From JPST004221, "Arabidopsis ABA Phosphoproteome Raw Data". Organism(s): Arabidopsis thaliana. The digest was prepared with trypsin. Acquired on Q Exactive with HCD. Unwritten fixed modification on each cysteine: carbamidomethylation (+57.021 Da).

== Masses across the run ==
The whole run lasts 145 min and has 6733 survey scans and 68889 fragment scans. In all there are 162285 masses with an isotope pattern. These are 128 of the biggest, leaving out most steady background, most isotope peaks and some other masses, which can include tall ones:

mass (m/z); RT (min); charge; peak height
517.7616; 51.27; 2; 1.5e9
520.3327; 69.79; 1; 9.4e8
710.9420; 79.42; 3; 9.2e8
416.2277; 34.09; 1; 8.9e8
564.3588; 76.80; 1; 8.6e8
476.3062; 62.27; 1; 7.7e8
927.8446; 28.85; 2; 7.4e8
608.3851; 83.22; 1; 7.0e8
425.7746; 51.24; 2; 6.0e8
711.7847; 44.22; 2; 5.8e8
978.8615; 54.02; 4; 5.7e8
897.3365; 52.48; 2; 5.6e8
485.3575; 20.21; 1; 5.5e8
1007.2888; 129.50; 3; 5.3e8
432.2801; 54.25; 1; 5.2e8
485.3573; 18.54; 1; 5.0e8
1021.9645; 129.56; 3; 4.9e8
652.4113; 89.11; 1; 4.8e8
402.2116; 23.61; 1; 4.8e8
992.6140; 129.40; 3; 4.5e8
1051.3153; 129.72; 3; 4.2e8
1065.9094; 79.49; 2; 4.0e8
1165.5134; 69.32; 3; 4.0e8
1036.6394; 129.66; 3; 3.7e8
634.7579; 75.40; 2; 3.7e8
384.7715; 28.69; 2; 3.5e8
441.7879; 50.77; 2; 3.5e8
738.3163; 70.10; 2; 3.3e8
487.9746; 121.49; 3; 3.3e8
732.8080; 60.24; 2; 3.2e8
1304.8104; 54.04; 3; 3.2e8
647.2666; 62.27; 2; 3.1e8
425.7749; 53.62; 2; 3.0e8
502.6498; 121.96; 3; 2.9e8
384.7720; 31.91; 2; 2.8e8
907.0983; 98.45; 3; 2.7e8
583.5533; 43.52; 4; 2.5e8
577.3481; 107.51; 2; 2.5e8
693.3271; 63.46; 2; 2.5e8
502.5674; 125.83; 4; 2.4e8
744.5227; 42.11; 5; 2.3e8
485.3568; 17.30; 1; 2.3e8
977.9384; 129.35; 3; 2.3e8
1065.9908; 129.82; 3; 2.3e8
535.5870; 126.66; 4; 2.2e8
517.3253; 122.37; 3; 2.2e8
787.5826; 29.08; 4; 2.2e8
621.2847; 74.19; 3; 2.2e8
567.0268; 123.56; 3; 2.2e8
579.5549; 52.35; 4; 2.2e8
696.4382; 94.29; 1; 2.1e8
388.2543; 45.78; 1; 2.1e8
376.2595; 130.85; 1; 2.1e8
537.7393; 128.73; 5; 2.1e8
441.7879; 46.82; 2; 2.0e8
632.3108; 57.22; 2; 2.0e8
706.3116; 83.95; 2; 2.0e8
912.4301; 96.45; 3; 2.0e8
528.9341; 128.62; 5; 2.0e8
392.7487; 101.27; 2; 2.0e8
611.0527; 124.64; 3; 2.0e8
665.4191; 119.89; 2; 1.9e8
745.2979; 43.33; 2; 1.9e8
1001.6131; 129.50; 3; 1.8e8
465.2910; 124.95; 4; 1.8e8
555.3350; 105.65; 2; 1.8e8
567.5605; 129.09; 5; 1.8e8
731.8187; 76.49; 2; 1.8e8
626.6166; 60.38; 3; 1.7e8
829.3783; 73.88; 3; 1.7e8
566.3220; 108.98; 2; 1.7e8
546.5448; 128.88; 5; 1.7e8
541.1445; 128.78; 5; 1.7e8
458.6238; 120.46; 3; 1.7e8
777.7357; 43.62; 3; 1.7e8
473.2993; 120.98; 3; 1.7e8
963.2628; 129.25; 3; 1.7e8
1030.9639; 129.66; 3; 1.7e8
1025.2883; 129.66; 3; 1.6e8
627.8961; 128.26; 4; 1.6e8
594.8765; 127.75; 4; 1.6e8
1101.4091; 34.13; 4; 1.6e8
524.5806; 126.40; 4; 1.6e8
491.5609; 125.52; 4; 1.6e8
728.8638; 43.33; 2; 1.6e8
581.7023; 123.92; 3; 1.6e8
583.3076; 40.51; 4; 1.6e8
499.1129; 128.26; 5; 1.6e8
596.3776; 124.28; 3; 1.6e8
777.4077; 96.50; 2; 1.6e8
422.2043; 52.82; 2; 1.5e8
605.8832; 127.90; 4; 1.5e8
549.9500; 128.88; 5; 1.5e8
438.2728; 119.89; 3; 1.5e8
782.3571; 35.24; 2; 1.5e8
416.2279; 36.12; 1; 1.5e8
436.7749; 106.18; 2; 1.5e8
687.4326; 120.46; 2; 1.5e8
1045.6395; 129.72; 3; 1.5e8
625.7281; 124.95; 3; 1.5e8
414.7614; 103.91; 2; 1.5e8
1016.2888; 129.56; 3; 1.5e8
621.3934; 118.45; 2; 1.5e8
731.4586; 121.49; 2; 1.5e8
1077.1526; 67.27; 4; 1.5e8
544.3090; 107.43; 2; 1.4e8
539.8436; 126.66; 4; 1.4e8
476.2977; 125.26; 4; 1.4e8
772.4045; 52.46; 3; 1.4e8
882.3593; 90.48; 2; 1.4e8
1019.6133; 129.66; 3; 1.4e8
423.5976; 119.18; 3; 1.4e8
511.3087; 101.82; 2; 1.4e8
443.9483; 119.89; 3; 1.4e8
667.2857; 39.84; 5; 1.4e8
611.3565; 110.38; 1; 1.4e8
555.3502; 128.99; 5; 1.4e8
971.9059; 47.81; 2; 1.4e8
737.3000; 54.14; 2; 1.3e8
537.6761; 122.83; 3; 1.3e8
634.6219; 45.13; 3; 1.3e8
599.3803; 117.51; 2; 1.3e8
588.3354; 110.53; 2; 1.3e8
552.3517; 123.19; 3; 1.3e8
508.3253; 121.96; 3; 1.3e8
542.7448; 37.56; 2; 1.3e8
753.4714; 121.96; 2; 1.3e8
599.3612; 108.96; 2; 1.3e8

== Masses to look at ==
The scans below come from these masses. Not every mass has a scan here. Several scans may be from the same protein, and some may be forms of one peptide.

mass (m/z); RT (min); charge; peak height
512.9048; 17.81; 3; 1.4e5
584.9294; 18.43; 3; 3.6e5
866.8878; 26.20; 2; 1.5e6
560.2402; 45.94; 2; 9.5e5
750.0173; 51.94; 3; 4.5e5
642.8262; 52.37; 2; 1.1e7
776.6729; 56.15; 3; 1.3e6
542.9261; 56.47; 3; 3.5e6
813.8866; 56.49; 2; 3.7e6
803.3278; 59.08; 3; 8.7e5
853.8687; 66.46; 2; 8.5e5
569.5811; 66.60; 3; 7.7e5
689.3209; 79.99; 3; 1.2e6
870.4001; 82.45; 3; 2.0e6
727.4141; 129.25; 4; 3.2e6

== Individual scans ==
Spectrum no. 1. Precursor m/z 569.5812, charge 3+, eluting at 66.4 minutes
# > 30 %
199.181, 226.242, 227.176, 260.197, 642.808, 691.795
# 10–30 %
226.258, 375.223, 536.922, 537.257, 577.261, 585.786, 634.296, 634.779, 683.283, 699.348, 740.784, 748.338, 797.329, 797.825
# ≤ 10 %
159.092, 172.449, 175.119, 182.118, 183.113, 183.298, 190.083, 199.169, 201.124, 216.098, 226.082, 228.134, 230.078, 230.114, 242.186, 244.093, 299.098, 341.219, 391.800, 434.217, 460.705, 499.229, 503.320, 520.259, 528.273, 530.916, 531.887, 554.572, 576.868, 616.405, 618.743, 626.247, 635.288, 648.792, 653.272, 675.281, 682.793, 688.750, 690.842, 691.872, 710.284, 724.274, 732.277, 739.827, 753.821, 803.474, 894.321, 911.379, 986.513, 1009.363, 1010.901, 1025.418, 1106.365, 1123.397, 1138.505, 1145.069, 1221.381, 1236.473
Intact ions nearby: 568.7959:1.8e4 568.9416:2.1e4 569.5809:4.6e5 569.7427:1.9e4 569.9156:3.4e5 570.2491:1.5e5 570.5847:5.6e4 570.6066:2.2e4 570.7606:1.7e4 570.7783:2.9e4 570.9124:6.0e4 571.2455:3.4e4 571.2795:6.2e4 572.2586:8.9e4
Matched peaks:
| m/z | ion |
|---|---|
| 199.181 | a2 |
| 227.176 | b2 |
| 228.134 | int. LN |
| 230.078 | int. ND |
| 242.186 | y2-18 |
| 260.197 | y2 |
| 341.219 | b3 |
| 375.223 | y3 |
| 503.320 | y4 |
| 531.887 | y13^3 |
| 536.922 | precursor-98^3 |
| 537.257 | precursor-98^3 13C |
| 577.261 | y10-98^2 |
| 616.405 | y5 |
| 626.247 | y10^2 |
| 634.779 | y11-98^2 |
| 675.281 | b12-98^2 |
| 691.795 | y12-98^2 |
| 724.274 | b12^2 |
| 732.277 | y12-17^2 |
| 740.784 | y12^2 |
| 748.338 | y13-98^2 |
| 797.329 | y13^2 |
| 797.825 | y13^2 13C |
| 986.513 | y9-98 |
Sequence: ILNDS(+79.97)DS(+79.97)GELKDIK
Confidence in the match: 99%
From: Uncharacterized protein T17F15.80 (T17F15.80, Q9SU68)

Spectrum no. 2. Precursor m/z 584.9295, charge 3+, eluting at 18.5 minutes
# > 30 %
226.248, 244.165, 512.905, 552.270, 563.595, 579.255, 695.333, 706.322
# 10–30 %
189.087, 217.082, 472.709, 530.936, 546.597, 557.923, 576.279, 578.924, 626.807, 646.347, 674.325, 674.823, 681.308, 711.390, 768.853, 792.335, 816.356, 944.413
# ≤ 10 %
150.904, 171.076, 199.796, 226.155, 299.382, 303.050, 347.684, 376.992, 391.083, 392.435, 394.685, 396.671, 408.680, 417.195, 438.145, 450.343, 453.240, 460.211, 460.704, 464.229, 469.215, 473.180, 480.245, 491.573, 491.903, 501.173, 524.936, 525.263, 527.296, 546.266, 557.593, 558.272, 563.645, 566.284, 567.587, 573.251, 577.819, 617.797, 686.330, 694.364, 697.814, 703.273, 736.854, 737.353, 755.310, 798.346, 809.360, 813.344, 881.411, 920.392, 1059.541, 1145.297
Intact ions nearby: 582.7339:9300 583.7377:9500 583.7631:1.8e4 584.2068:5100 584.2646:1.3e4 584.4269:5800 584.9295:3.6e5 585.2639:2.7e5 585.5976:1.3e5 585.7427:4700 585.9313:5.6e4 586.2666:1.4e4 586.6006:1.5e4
Matched peaks:
| m/z | ion |
|---|---|
| 189.087 | a2 |
| 217.082 | b2 |
| 226.155 | y2-18 |
| 244.165 | y2 |
| 396.671 | y7-17^2 |
| 408.680 | b7^2 |
| 438.145 | int. GGRS(+79.97) |
| 460.211 | y8-18^2 |
| 460.704 | y8-17^2 |
| 469.215 | y8^2 |
| 472.709 | b8^2 |
| 473.180 | a4 |
| 501.173 | b4 |
| 512.905 | y13^3 |
| 527.296 | y10-98^2 |
| 552.270 | precursor-98^3 |
| 563.595 | precursor-64^3 |
| 576.279 | y10^2 |
| 577.819 | y11-98^2 |
| 578.924 | precursor-18^3 |
| 579.255 | precursor-17^3 |
| 617.797 | y11-18^2 |
| 626.807 | y11^2 |
| 646.347 | y12-98^2 |
| 681.308 | y6 |
| 686.330 | y12-18^2 |
| 695.333 | y12^2 |
| 703.273 | b6 |
| 706.322 | b13-98^2 |
| 711.390 | y7-98 |
| 736.854 | y13-64^2 |
| 737.353 | y13-64^2 13C |
| 755.310 | b13^2 |
| 768.853 | y13^2 |
| 792.335 | y7-17 |
| 798.346 | b7-18 |
| 809.360 | y7 |
| 816.356 | b7 |
| 920.392 | y8-17 |
| 944.413 | b8 |
Sequence: SEM(+15.99)HTTLQQGGRS(+79.97)PK
Confidence in the match: 99%
From: Uncharacterized protein T17F15.80 (T17F15.80, Q9SU68)

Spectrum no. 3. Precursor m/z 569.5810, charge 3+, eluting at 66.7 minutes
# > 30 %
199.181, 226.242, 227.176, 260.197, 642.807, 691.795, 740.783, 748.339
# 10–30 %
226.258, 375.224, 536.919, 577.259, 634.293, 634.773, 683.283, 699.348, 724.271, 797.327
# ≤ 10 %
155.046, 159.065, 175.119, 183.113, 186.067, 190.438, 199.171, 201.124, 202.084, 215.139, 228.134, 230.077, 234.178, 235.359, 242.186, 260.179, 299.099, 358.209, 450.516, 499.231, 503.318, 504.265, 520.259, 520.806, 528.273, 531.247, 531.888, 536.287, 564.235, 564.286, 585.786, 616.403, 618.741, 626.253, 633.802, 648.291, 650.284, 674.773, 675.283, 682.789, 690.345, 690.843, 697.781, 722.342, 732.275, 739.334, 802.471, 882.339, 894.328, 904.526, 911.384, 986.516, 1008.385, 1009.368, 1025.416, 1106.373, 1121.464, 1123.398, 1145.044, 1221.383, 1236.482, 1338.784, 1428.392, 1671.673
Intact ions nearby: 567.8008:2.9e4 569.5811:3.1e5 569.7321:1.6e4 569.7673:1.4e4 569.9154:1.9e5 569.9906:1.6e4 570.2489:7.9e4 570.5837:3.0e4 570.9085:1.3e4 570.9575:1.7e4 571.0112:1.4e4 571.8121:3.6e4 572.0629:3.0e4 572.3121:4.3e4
The same precursor as scan 1 and at about the same time. Shared peaks include scan 1's y2, y3, y4, y5, y10^2, y12^2, y13^2 and y13^3.
Matched peaks:
| m/z | ion |
|---|---|
| 199.181 | a2 |
| 202.084 | int. ND-28 |
| 227.176 | b2 |
| 228.134 | int. LN |
| 230.077 | int. ND |
| 242.186 | y2-18 |
| 260.197 | y2 |
| 375.224 | y3 |
| 503.318 | y4 |
| 531.888 | y13^3 |
| 536.919 | precursor-98^3 |
| 577.259 | y10-98^2 |
| 616.403 | y5 |
| 626.253 | y10^2 |
| 634.773 | y11-98^2 |
| 675.283 | b12-98^2 |
| 691.795 | y12-98^2 |
| 724.271 | b12^2 |
| 732.275 | y12-17^2 |
| 740.783 | y12^2 |
| 748.339 | y13-98^2 |
| 797.327 | y13^2 |
| 802.471 | y7 |
| 986.516 | y9-98 |
Sequence: ILNDS(+79.97)DS(+79.97)GELKDIK
Confidence in the match: 99%
From: Uncharacterized protein T17F15.80 (T17F15.80, Q9SU68)

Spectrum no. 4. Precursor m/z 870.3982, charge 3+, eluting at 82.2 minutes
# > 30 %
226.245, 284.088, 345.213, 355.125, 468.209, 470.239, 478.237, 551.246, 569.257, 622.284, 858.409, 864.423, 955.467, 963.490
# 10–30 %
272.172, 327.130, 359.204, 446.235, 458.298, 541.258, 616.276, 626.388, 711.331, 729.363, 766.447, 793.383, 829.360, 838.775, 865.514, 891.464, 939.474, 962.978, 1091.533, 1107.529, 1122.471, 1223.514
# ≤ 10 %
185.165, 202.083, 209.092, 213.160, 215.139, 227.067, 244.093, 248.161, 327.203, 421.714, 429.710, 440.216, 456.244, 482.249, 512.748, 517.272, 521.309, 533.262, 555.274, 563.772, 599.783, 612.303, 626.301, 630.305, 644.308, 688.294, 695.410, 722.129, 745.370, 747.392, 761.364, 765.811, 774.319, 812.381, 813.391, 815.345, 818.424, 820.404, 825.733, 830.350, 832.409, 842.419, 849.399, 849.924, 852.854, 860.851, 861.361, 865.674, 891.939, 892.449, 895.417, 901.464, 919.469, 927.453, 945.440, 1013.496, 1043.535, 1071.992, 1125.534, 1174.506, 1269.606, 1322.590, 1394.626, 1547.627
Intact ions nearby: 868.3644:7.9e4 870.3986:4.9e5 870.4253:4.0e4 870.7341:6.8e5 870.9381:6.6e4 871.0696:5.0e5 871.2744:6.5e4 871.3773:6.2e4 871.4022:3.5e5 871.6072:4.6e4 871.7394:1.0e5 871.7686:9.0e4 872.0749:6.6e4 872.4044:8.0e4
Matched peaks:
| m/z | ion |
|---|---|
| 185.165 | a2 |
| 213.160 | b2 |
| 248.161 | y2 |
| 327.203 | y3-18 |
| 345.213 | y3 |
| 456.244 | b4 |
| 458.298 | y4 |
| 482.249 | y9^2 |
| 616.276 | b5 |
| 626.388 | y6 |
| 695.410 | y7-98 |
| 729.363 | b6 |
| 766.447 | y8-98 |
| 793.383 | y7 |
| 858.409 | b7 |
| 864.423 | y8 |
| 865.514 | y9-98 |
| 945.440 | b8 |
| 963.490 | y9 |
| 1174.506 | b10 |
| 1547.627 | b14 |
Sequence: LVDQCLESNDNSDGVVAS(+79.97)PALPTK
Confidence in the match: 99%
From: Uncharacterized protein T17F15.80 (T17F15.80, Q9SU68)

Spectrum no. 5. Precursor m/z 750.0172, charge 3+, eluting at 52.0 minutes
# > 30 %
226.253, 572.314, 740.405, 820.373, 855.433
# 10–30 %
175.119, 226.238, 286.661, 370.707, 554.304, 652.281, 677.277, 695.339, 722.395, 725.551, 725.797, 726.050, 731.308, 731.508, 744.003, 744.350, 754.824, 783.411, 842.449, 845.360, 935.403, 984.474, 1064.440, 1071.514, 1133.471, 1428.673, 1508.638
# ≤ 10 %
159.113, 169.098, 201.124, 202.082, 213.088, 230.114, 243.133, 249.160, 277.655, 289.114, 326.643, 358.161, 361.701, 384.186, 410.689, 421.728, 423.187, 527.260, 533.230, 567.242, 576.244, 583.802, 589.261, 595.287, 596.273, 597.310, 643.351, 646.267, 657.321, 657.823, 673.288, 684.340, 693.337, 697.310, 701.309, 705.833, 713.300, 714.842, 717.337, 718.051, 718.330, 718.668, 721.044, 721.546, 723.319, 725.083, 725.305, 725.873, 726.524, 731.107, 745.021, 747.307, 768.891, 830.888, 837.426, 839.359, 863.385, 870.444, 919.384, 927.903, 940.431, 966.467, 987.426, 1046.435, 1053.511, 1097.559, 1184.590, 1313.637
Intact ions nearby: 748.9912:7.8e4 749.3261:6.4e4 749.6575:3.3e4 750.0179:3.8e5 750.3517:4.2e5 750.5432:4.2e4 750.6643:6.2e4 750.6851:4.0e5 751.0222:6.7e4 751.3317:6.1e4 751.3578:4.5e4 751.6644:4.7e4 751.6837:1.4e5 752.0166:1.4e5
Matched peaks:
| m/z | ion |
|---|---|
| 169.098 | int. PA |
| 175.119 | y1 |
| 201.124 | int. SL |
| 202.082 | int. NS |
| 213.088 | int. DP |
| 243.133 | int. LE |
| 277.655 | y5-18^2 |
| 286.661 | y5^2 |
| 358.161 | int. LED |
| 361.701 | y7-18^2 |
| 370.707 | y7^2 |
| 384.186 | int. SPAQ |
| 527.260 | b12-98^2 |
| 554.304 | y5-18 |
| 567.242 | b12-18^2 |
| 572.314 | y5 |
| 576.244 | b12^2 |
| 583.802 | b13-98^2 |
| 597.310 | b6 |
| 643.351 | y6 |
| 684.340 | b7 |
| 697.310 | b14^2 |
| 705.833 | b15-98^2 |
| 722.395 | y7-18 |
| 740.405 | y7 |
| 754.824 | b15^2 |
| 783.411 | b8 |
| 837.426 | y8-18 |
| 855.433 | y8 |
| 966.467 | b11-98 |
| 984.474 | y9 |
| 1046.435 | b11-18 |
| 1053.511 | b12-98 |
| 1097.559 | y10 |
| 1133.471 | b12-18 |
| 1184.590 | y11 |
| 1508.638 | b15 |
Sequence: GRSPAQSVS(+79.97)GGSLEDPAPVNSR
Confidence in the match: 50%
Lower-ranked matches: GRSPAQSVSGGSLEDPAPVNS(+79.97)R - 35%; GRS(+79.97)PAQSVSGGSLEDPAPVNSR - 5%; GRSPAQSVSGGS(+79.97)LEDPAPVNSR - 5%
The peaks do not settle the modification site.
From: Uncharacterized protein T17F15.80 (T17F15.80, Q9SU68)

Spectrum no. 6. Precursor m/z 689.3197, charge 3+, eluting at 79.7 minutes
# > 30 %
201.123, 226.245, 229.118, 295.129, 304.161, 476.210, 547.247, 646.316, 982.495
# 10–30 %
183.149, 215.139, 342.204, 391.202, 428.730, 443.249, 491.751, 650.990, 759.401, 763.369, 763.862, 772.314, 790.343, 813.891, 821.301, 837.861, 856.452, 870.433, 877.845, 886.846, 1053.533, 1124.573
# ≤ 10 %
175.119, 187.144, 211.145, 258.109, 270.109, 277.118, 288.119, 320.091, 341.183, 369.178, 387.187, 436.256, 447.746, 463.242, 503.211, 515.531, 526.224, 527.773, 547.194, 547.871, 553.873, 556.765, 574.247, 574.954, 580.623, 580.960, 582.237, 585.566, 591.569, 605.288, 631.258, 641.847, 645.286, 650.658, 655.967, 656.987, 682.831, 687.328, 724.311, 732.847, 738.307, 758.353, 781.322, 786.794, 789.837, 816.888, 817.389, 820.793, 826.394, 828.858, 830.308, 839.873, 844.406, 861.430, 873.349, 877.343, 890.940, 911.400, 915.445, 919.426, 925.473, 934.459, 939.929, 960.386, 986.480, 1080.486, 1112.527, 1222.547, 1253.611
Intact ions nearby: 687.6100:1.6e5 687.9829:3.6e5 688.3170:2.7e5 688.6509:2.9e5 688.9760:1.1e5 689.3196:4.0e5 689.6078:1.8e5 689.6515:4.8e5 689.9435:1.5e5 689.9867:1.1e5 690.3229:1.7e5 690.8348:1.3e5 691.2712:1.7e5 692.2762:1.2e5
Matched peaks:
| m/z | ion |
|---|---|
| 175.119 | y1 |
| 183.149 | int. PL-28 |
| 187.144 | int. LT-28 |
| 201.123 | a2 |
| 211.145 | int. PL |
| 215.139 | int. LT |
| 229.118 | b2 |
| 258.109 | int. QE |
| 304.161 | y2 |
| 342.204 | b3 |
| 428.730 | y8^2 |
| 443.249 | b4 |
| 463.242 | y9-98^2 |
| 476.210 | y4 |
| 491.751 | y10-98^2 |
| 547.247 | y5 |
| 646.316 | y6 |
| 759.401 | y7 |
| 763.369 | y16-98^2 |
| 813.891 | y17-98^2 |
| 826.394 | b8-18 |
| 844.406 | b8 |
| 856.452 | y8 |
| 870.433 | y18-98^2 |
| 915.445 | b9 |
| 919.426 | y18^2 |
| 925.473 | y9-98 |
| 982.495 | y10-98 |
| 986.480 | b10 |
| 1053.533 | y11-98 |
| 1112.527 | b12-98 |
| 1124.573 | y12-98 |
| 1222.547 | y12 |
| 1253.611 | y13-98 |
Sequence: DILTGSQEAAGS(+79.97)PLVAGDER
Confidence in the match: 99%
From: Uncharacterized protein T17F15.80 (T17F15.80, Q9SU68)

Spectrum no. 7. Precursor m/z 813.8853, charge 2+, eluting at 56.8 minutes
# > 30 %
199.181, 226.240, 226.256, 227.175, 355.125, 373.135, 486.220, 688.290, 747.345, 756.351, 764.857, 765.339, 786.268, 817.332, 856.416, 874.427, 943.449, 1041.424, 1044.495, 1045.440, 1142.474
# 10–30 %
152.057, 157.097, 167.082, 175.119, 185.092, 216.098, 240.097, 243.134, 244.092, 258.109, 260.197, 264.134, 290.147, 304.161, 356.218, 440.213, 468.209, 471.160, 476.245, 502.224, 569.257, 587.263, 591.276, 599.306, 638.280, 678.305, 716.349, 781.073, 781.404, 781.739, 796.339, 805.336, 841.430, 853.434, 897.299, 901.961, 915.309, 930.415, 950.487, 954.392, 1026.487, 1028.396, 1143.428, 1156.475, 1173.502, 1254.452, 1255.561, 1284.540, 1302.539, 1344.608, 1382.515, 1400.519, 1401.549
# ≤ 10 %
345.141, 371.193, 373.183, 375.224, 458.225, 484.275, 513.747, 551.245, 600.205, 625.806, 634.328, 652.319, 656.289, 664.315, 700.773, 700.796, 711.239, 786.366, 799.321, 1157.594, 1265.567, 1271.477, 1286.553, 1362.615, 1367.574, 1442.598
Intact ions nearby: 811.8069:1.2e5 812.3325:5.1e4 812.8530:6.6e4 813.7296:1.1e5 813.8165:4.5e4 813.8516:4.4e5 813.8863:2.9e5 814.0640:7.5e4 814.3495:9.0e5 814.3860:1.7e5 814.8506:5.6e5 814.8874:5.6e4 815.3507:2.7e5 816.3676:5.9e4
Against scan 3, the neutral mass is about 79.97 Da lighter. The peaks in common include scan 3's b2, y2 and y3. Shifted by that mass, divided by the ion's charge: scan 3's y12^2 to 700.796.
Matched peaks:
| m/z | ion |
|---|---|
| 199.181 | a2 |
| 227.175 | b2 |
| 260.197 | y2 |
| 375.224 | y3 |
| 700.796 | y12^2 |
| 1286.553 | y11 |
| 1367.574 | b12 |
Sequence: ILNDS(+79.97)DSGELKDIK
Confidence in the match: 75%
Lower-ranked matches: ILNDSDS(+79.97)GELKDIK - 15%
The peaks do not settle the modification site.
From: Uncharacterized protein T17F15.80 (T17F15.80, Q9SU68)

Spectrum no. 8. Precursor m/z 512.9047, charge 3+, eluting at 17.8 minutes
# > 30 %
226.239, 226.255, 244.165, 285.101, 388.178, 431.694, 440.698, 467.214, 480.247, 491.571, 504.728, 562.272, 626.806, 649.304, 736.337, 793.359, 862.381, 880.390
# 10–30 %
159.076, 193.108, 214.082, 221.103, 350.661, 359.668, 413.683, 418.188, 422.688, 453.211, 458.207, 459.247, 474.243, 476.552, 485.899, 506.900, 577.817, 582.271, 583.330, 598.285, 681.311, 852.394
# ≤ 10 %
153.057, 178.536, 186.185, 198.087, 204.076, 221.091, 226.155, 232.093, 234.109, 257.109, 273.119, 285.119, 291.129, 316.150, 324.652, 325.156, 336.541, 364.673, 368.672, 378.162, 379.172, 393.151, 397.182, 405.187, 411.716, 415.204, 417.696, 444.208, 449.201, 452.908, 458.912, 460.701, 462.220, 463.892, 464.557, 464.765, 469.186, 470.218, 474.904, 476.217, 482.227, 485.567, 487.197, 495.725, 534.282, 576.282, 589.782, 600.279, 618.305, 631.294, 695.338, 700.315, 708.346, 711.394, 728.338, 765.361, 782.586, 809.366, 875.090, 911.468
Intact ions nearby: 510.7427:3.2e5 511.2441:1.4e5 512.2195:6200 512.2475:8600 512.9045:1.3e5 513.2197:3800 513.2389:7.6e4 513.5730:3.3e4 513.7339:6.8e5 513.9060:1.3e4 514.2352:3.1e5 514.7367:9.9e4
Compared with scan 2, the neutral mass is about 216.07 Da lighter. The peaks in common include scan 2's y2, y6, y7, y10^2, y11^2 and y12^2. Shifted by that mass, divided by the ion's charge: that scan's b4 to 285.101 (b2 here), b6 to 487.197 (b4 here), b7 to 600.279 (b5 here), b8 to 728.338 (b6 here), b8^2 to 364.673 (b6^2 here).
Matched peaks:
| m/z | ion |
|---|---|
| 221.103 | b2-64 |
| 226.155 | y2-18 |
| 244.165 | y2 |
| 257.109 | a2 |
| 285.101 | b2 |
| 364.673 | b6^2 |
| 393.151 | y3-18 |
| 405.187 | y7^2 |
| 460.701 | y8-17^2 |
| 463.892 | y12^3 |
| 469.186 | b4-18 |
| 480.247 | precursor-98^3 |
| 487.197 | b4 |
| 491.571 | precursor-64^3 |
| 506.900 | precursor-18^3 |
| 576.282 | y10^2 |
| 577.817 | y11-98^2 |
| 582.271 | b5-18 |
| 583.330 | y6-98 |
| 598.285 | b11-98^2 |
| 600.279 | b5 |
| 626.806 | y11^2 |
| 681.311 | y6 |
| 695.338 | y12^2 |
| 711.394 | y7-98 |
| 728.338 | b6 |
| 809.366 | y7 |
Sequence: M(+15.99)HTTLQQGGRS(+79.97)PK
Confidence in the match: 99%
From: Uncharacterized protein T17F15.80 (T17F15.80, Q9SU68)

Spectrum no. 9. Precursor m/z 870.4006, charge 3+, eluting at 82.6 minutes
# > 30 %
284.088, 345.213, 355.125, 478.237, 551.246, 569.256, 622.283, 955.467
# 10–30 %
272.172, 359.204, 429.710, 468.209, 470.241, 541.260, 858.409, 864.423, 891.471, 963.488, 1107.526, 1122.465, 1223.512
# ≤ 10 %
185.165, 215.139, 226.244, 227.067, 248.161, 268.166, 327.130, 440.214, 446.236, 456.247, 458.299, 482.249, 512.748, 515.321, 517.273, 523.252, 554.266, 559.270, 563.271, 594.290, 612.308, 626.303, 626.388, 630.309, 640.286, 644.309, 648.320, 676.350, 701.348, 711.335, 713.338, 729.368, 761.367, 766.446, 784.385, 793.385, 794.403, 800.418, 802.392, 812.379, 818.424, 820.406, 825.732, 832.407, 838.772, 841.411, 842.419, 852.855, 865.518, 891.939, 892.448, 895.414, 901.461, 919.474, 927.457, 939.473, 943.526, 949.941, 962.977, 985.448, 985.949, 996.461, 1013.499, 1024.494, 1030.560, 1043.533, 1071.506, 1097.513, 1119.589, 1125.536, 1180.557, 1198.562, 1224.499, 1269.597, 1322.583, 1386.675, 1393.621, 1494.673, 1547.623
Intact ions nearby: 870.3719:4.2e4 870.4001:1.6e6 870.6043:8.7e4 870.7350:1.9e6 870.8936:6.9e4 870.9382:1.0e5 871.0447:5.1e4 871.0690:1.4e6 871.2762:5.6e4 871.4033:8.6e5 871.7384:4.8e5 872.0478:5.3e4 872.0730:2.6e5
The same precursor as scan 4 and at about the same time. The peaks in common include that scan's y2, y3, y4, y6, y7, y8, y9 and y9^2.
Matched peaks:
| m/z | ion |
|---|---|
| 185.165 | a2 |
| 248.161 | y2 |
| 345.213 | y3 |
| 456.247 | b4 |
| 458.299 | y4 |
| 482.249 | y9^2 |
| 626.388 | y6 |
| 729.368 | b6 |
| 766.446 | y8-98 |
| 793.385 | y7 |
| 858.409 | b7 |
| 864.423 | y8 |
| 865.518 | y9-98 |
| 891.939 | y18-98^2 |
| 892.448 | y18-98^2 13C |
| 963.488 | y9 |
| 1119.589 | y11 |
| 1547.623 | b14 |
Sequence: LVDQCLESNDNSDGVVAS(+79.97)PALPTK
Confidence in the match: 99%
From: Uncharacterized protein T17F15.80 (T17F15.80, Q9SU68)

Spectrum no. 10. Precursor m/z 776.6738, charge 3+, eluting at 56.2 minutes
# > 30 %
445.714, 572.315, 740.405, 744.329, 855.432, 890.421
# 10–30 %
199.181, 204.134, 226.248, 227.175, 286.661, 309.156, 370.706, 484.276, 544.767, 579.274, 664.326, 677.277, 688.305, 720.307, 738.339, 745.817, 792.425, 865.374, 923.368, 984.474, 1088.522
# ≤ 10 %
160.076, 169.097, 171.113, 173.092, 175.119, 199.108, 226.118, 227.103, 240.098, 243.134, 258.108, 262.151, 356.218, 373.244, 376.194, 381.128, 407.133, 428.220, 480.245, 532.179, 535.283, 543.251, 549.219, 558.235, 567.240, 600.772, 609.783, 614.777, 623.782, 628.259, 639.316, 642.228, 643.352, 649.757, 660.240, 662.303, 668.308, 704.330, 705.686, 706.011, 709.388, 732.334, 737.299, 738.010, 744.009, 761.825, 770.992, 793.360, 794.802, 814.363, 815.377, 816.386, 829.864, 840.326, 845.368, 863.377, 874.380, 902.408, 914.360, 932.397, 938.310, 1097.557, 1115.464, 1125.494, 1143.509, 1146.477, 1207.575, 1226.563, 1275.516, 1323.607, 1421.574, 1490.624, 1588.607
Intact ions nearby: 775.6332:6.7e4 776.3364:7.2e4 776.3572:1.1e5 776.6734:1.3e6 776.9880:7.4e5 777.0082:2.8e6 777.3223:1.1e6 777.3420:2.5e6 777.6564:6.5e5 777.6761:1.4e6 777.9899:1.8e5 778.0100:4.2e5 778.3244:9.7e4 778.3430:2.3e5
Matched peaks:
| m/z | ion |
|---|---|
| 175.119 | y1 |
| 262.151 | y2 |
| 286.661 | y5^2 |
| 370.706 | y7^2 |
| 376.194 | y3 |
| 381.128 | b3 |
| 428.220 | y8^2 |
| 549.219 | b5 |
| 567.240 | b12-98^2 |
| 572.315 | y5 |
| 623.782 | b13-98^2 |
| 643.352 | y6 |
| 677.277 | b6 |
| 688.305 | b14-98^2 |
| 737.299 | b14^2 |
| 740.405 | y7 |
| 744.009 | precursor-98^3 |
| 745.817 | b15-98^2 |
| 770.992 | precursor-17^3 |
| 794.802 | b15^2 |
| 829.864 | b17-98^2 |
| 845.368 | b8-18 |
| 855.432 | y8 |
| 863.377 | b8 |
| 932.397 | b9-98 |
| 984.474 | y9 |
| 1097.557 | y10 |
| 1490.624 | b15-98 |
| 1588.607 | b15 |
Sequence: GRS(+79.97)PAQSVS(+79.97)GGSLEDPAPVNSR
Confidence in the match: 60%
Lower-ranked matches: GRS(+79.97)PAQSVSGGS(+79.97)LEDPAPVNSR - 25%; GRS(+79.97)PAQS(+79.97)VSGGSLEDPAPVNSR - 10%
The peaks do not settle the modification site.
From: Uncharacterized protein T17F15.80 (T17F15.80, Q9SU68)

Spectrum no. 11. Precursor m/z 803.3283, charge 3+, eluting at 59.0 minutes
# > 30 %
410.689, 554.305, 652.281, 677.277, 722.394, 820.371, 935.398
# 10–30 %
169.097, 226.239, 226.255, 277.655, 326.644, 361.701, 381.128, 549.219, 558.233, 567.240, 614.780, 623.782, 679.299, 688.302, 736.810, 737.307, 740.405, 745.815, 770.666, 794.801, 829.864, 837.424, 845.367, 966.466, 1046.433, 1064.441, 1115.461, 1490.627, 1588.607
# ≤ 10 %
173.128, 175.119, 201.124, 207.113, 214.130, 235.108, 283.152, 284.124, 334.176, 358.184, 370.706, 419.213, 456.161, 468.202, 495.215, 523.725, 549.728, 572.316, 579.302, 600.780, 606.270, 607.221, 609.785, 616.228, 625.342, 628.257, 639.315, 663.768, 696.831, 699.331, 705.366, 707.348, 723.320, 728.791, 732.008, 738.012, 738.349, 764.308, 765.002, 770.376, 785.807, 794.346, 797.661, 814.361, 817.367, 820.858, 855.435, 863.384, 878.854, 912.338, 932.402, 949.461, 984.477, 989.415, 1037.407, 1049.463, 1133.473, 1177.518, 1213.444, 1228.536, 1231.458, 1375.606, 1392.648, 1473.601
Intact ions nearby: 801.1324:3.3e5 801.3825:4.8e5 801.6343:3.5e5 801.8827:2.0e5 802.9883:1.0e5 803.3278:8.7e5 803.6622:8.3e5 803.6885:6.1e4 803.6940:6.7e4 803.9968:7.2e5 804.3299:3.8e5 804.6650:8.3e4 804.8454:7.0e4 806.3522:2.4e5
Matched peaks:
| m/z | ion |
|---|---|
| 169.097 | int. PA |
| 173.128 | int. SL-28 |
| 175.119 | y1 |
| 201.124 | int. SL |
| 214.130 | b2 |
| 277.655 | y5-98^2 |
| 283.152 | b3-98 |
| 284.124 | int. DPA |
| 326.644 | y5^2 |
| 358.184 | y3-98 |
| 361.701 | y7-98^2 |
| 381.128 | b3 |
| 410.689 | y7^2 |
| 419.213 | y8-98^2 |
| 456.161 | y3 |
| 468.202 | y8^2 |
| 495.215 | b10-98^2 |
| 523.725 | b11-98^2 |
| 549.219 | b5 |
| 554.305 | y5-98 |
| 567.240 | b12-98^2 |
| 579.302 | b6-98 |
| 607.221 | b12-18^2 |
| 616.228 | b12^2 |
| 623.782 | b13-98^2 |
| 625.342 | y6-98 |
| 652.281 | y5 |
| 663.768 | b13-18^2 |
| 677.277 | b6 |
| 688.302 | b14-98^2 |
| 722.394 | y7-98 |
| 723.320 | y6 |
| 745.815 | b15-98^2 |
| 764.308 | b7 |
| 770.666 | precursor-98^3 |
| 785.807 | b15-18^2 |
| 794.346 | b16-98^2 |
| 794.801 | b15^2 |
| 817.367 | y16-98^2 |
| 820.371 | y7 |
| 829.864 | b17-98^2 |
| 837.424 | y8-98 |
| 845.367 | b8-18 |
| 863.384 | b8 |
| 878.854 | b17^2 |
| 932.402 | b9-98 |
| 935.398 | y8 |
| 966.466 | y9-98 |
| 989.415 | b10-98 |
| 1046.433 | b11-98 |
| 1064.441 | y9 |
| 1133.473 | b12-98 |
| 1177.518 | y10 |
| 1213.444 | b12-18 |
| 1231.458 | b12 |
| 1375.606 | b14-98 |
| 1490.627 | b15-98 |
| 1588.607 | b15 |
Sequence: GRS(+79.97)PAQSVS(+79.97)GGSLEDPAPVNS(+79.97)R
Confidence in the match: 98%
From: Uncharacterized protein T17F15.80 (T17F15.80, Q9SU68)

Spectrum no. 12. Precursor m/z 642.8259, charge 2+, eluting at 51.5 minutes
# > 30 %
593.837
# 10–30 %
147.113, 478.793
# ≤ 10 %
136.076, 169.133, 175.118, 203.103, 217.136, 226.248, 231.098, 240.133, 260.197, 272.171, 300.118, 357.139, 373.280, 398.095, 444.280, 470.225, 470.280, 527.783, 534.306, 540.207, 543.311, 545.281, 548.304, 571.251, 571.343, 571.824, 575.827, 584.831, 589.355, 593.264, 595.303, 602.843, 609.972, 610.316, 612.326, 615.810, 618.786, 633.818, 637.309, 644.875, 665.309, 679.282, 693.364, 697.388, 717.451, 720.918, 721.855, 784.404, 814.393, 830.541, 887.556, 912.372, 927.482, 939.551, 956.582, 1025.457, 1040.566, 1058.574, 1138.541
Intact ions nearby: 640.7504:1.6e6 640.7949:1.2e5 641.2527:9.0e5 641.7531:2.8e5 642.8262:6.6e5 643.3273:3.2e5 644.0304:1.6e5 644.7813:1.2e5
Matched peaks:
| m/z | ion |
|---|---|
| 147.113 | y1 |
| 203.103 | a2 |
| 231.098 | b2 |
| 260.197 | y2 |
| 300.118 | b3-98 |
| 357.139 | b4-98 |
| 373.280 | y3 |
| 398.095 | b3 |
| 444.280 | y8^2 |
| 470.225 | b5-98 |
| 478.793 | y9-98^2 |
| 527.783 | y9^2 |
| 543.311 | y10-98^2 |
| 571.343 | y5-18 |
| 589.355 | y5 |
| 593.837 | precursor-98^2 |
| 633.818 | precursor-18^2 |
| 717.451 | y6 |
| 814.393 | b8-98 |
| 830.541 | y7 |
| 887.556 | y8 |
| 912.372 | b8 |
| 927.482 | b9-98 |
| 956.582 | y9-98 |
| 1025.457 | b9 |
| 1040.566 | b10-98 |
| 1138.541 | b10 |
Sequence: TES(+79.97)GLKSEILK
Confidence in the match: 99%
From: Uncharacterized protein T17F15.80 (T17F15.80, Q9SU68)

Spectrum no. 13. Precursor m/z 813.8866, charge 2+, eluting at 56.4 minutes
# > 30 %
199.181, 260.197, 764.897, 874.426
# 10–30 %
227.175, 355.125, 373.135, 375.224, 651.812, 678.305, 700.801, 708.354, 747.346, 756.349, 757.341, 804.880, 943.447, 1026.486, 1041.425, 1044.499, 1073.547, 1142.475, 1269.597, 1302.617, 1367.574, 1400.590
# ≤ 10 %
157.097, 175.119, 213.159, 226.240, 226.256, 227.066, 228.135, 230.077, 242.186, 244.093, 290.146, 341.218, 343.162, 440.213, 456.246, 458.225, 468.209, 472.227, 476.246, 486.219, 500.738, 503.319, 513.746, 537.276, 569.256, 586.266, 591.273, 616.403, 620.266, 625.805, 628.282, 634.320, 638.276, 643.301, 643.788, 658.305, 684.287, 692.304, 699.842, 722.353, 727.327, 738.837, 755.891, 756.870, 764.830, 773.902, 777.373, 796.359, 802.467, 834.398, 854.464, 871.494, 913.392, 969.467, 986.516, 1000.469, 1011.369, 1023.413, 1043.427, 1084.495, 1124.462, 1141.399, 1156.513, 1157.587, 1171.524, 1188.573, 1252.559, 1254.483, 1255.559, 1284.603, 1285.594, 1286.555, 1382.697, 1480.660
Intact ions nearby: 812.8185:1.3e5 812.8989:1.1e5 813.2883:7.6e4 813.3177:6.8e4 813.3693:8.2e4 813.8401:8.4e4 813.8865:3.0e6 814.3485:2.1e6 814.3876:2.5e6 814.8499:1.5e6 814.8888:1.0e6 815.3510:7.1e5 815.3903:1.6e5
Relative to scan 3, the neutral mass is about 79.96 Da lighter. The peaks in common include scan 3's b2, y2, y3, y4, y5 and y7. Moved by the same mass, divided by the ion's charge: that scan's b12^2 to 684.287, y10^2 to 586.266, y12^2 to 700.801, y13^2 to 757.341.
Matched peaks:
| m/z | ion |
|---|---|
| 199.181 | a2 |
| 227.175 | b2 |
| 228.135 | int. LN |
| 230.077 | int. ND |
| 242.186 | y2-18 |
| 260.197 | y2 |
| 341.218 | b3 |
| 343.162 | int. LND |
| 375.224 | y3 |
| 456.246 | b4 |
| 503.319 | y4 |
| 537.276 | y10-98^2 |
| 586.266 | y10^2 |
| 616.403 | y5 |
| 651.812 | y12-98^2 |
| 658.305 | b6 |
| 684.287 | b12^2 |
| 700.801 | y12^2 |
| 708.354 | y13-98^2 |
| 727.327 | b7-98 |
| 757.341 | y13^2 |
| 764.897 | precursor-98^2 |
| 802.467 | y7 |
| 804.880 | precursor-18^2 |
| 871.494 | y8-98 |
| 913.392 | b9-98 |
| 969.467 | y8 |
| 986.516 | y9-98 |
| 1011.369 | b9 |
| 1073.547 | y10-98 |
| 1084.495 | y9 |
| 1124.462 | b10 |
| 1171.524 | y10 |
| 1188.573 | y11-98 |
| 1269.597 | b12-98 |
| 1286.555 | y11 |
| 1302.617 | y12-98 |
| 1367.574 | b12 |
| 1400.590 | y12 |
| 1480.660 | b13 |
Sequence: ILNDSDS(+79.97)GELKDIK
Confidence in the match: 99%
From: Uncharacterized protein T17F15.80 (T17F15.80, Q9SU68)

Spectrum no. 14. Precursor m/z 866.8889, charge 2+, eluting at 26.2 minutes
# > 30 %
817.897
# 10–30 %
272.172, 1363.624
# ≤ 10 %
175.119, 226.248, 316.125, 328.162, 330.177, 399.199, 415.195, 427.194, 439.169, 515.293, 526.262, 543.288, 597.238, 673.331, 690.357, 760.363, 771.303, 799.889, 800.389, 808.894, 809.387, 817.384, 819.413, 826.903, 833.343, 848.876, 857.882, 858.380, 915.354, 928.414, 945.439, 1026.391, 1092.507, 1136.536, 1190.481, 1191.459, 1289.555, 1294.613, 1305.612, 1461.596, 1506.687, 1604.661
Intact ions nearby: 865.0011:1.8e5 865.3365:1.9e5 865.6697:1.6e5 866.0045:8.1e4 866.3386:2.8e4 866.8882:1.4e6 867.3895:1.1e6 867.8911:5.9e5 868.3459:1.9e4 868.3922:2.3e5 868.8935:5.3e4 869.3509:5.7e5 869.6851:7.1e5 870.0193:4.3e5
Matched peaks:
| m/z | ion |
|---|---|
| 175.119 | y1 |
| 272.172 | y2 |
| 316.125 | int. SNN |
| 328.162 | int. NNV |
| 330.177 | b3 |
| 415.195 | int. SNNV |
| 427.194 | b4-17 |
| 439.169 | y3 |
| 515.293 | a5 |
| 526.262 | b5-17 |
| 543.288 | b5 |
| 597.238 | y5 |
| 673.331 | b6-17 |
| 690.357 | b6 |
| 760.363 | y8-98 |
| 771.303 | y7 |
| 817.384 | y9-98 |
| 817.897 | precursor-98^2 |
| 857.882 | precursor-18^2 |
| 858.380 | precursor-17^2 |
| 915.354 | y9 |
| 945.439 | b9-17 |
| 1026.391 | y10-17 |
| 1092.507 | y11-98 |
| 1136.536 | b11 |
| 1190.481 | y11 |
| 1289.555 | y12 |
| 1294.613 | b13 |
| 1305.612 | y13-98 |
| 1363.624 | b14-98 |
| 1461.596 | b14 |
| 1506.687 | y15-98 |
| 1604.661 | y15 |
Sequence: KSNNVFQGSSSSAS(+79.97)PR
Confidence in the match: 99%
From: Uncharacterized protein T17F15.80 (T17F15.80, Q9SU68)

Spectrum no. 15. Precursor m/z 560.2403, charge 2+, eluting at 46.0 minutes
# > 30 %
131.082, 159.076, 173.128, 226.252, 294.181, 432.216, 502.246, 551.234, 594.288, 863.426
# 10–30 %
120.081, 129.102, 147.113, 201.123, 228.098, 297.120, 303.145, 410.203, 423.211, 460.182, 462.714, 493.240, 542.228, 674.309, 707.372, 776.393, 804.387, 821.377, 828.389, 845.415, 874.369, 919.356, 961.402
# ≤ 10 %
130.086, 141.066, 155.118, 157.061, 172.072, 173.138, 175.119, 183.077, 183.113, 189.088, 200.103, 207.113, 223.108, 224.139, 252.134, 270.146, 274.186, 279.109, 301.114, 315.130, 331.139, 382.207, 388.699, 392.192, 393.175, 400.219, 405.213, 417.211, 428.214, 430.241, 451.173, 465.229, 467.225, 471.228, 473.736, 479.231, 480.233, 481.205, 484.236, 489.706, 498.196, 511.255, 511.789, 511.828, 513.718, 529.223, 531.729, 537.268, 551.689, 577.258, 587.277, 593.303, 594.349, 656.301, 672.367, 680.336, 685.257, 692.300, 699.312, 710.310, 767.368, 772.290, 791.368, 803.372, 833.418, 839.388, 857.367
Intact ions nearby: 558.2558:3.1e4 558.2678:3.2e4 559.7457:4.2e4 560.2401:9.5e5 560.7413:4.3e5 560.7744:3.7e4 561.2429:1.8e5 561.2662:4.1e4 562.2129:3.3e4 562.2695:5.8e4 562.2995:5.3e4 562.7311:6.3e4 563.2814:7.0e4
Matched peaks:
| m/z | ion |
|---|---|
| 120.081 | imm. F |
| 129.102 | y1-18 |
| 130.086 | y1-17 |
| 131.082 | a2 |
| 141.066 | b2-18 |
| 147.113 | y1 |
| 159.076 | b2 |
| 172.072 | int. GN |
| 189.088 | int. TS |
| 228.098 | b3-18 |
| 294.181 | y2 |
| 301.114 | int. GNE |
| 315.130 | b4-98 |
| 388.699 | y7-98^2 |
| 405.213 | y3-18 |
| 428.214 | b5-98 |
| 432.216 | y8-98^2 |
| 481.205 | y8^2 |
| 511.255 | precursor-98^2 |
| 531.729 | y9^2 |
| 537.268 | y4 |
| 551.234 | precursor-18^2 |
| 577.258 | y5-17 |
| 594.288 | y5 |
| 707.372 | y6 |
| 776.393 | y7-98 |
| 863.426 | y8-98 |
| 874.369 | y7 |
| 961.402 | y8 |
Sequence: GTSS(+79.97)LGNEFK
Confidence in the match: 99%
From: Uncharacterized protein T17F15.80 (T17F15.80, Q9SU68)

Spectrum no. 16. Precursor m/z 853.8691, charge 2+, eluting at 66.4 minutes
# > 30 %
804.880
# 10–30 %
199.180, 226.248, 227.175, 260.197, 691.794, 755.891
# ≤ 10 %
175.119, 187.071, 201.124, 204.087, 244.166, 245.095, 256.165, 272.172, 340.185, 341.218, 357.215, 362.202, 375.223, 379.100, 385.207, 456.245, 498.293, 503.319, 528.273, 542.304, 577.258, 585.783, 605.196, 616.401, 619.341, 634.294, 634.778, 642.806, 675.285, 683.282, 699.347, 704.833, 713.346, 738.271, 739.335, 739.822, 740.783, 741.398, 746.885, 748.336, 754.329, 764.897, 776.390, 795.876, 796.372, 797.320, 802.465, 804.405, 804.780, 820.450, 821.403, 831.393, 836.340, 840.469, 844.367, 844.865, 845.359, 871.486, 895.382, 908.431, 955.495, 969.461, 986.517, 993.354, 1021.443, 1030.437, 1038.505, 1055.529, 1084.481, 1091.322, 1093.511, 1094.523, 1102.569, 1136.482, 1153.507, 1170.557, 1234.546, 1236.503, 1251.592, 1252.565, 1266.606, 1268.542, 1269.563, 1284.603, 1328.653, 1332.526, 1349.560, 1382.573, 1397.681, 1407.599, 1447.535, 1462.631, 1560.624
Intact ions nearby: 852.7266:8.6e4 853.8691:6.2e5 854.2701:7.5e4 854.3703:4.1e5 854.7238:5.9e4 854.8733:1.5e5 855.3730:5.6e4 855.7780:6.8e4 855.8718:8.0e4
Same neutral mass as scan 1, in a different charge state and at about the same time. Recurring here: that scan's b2, b3, y2, y3, y4, y5, y12^2 and y13^2.
Matched peaks:
| m/z | ion |
|---|---|
| 187.071 | int. GE |
| 199.180 | a2 |
| 227.175 | b2 |
| 260.197 | y2 |
| 341.218 | b3 |
| 357.215 | y3-18 |
| 375.223 | y3 |
| 456.245 | b4 |
| 503.319 | y4 |
| 577.258 | y10-98^2 |
| 616.401 | y5 |
| 634.778 | y11-98^2 |
| 675.285 | b12-98^2 |
| 691.794 | y12-98^2 |
| 738.271 | b6 |
| 740.783 | y12^2 |
| 748.336 | y13-98^2 |
| 797.320 | y13^2 |
| 802.465 | y7 |
| 804.880 | precursor-98^2 |
| 844.865 | precursor-18^2 |
| 845.359 | precursor-17^2 |
| 871.486 | y8-98 |
| 969.461 | y8 |
| 986.517 | y9-98 |
| 993.354 | b9-98 |
| 1084.481 | y9 |
| 1091.322 | b9 |
| 1153.507 | y10-98 |
| 1234.546 | b11-98 |
| 1268.542 | y11-98 |
| 1349.560 | b12-98 |
| 1382.573 | y12-98 |
| 1447.535 | b12 |
| 1462.631 | b13-98 |
| 1560.624 | b13 |
Sequence: ILNDS(+79.97)DS(+79.97)GELKDIK
Confidence in the match: 99%
From: Uncharacterized protein T17F15.80 (T17F15.80, Q9SU68)

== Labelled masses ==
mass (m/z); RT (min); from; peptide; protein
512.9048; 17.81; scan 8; M(+15.99)HTTLQQGGRS(+79.97)PK; T17F15.80
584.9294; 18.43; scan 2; SEM(+15.99)HTTLQQGGRS(+79.97)PK; T17F15.80
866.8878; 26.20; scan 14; KSNNVFQGSSSSAS(+79.97)PR; T17F15.80
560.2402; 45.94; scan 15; GTSS(+79.97)LGNEFK; T17F15.80
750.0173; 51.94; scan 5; GRSPAQSVS(+79.97)GGSLEDPAPVNSR (site uncertain); T17F15.80
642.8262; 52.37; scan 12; TES(+79.97)GLKSEILK; T17F15.80
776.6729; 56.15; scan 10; GRS(+79.97)PAQSVS(+79.97)GGSLEDPAPVNSR (site uncertain); T17F15.80
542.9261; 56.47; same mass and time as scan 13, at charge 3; ILNDSDS(+79.97)GELKDIK; T17F15.80
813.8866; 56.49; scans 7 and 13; ILNDSDS(+79.97)GELKDIK; T17F15.80
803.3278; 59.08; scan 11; GRS(+79.97)PAQSVS(+79.97)GGSLEDPAPVNS(+79.97)R; T17F15.80
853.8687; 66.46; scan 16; ILNDS(+79.97)DS(+79.97)GELKDIK; T17F15.80
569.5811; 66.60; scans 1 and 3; ILNDS(+79.97)DS(+79.97)GELKDIK; T17F15.80
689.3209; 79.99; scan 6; DILTGSQEAAGS(+79.97)PLVAGDER; T17F15.80
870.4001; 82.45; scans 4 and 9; LVDQCLESNDNSDGVVAS(+79.97)PALPTK; T17F15.80
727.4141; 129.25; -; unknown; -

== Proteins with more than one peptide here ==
- Scans 1, 2, 3, 4, 5, 6, 7, 8, 9, 10, 11, 12, 13, 14, 15 and 16: 9 peptides of Uncharacterized protein T17F15.80 (T17F15.80, Q9SU68). These scans cover residues 185-199, 256-266, 564-579, 629-650, 694-713, 729-738, 877-900 and 906-919 of its 1613 residues.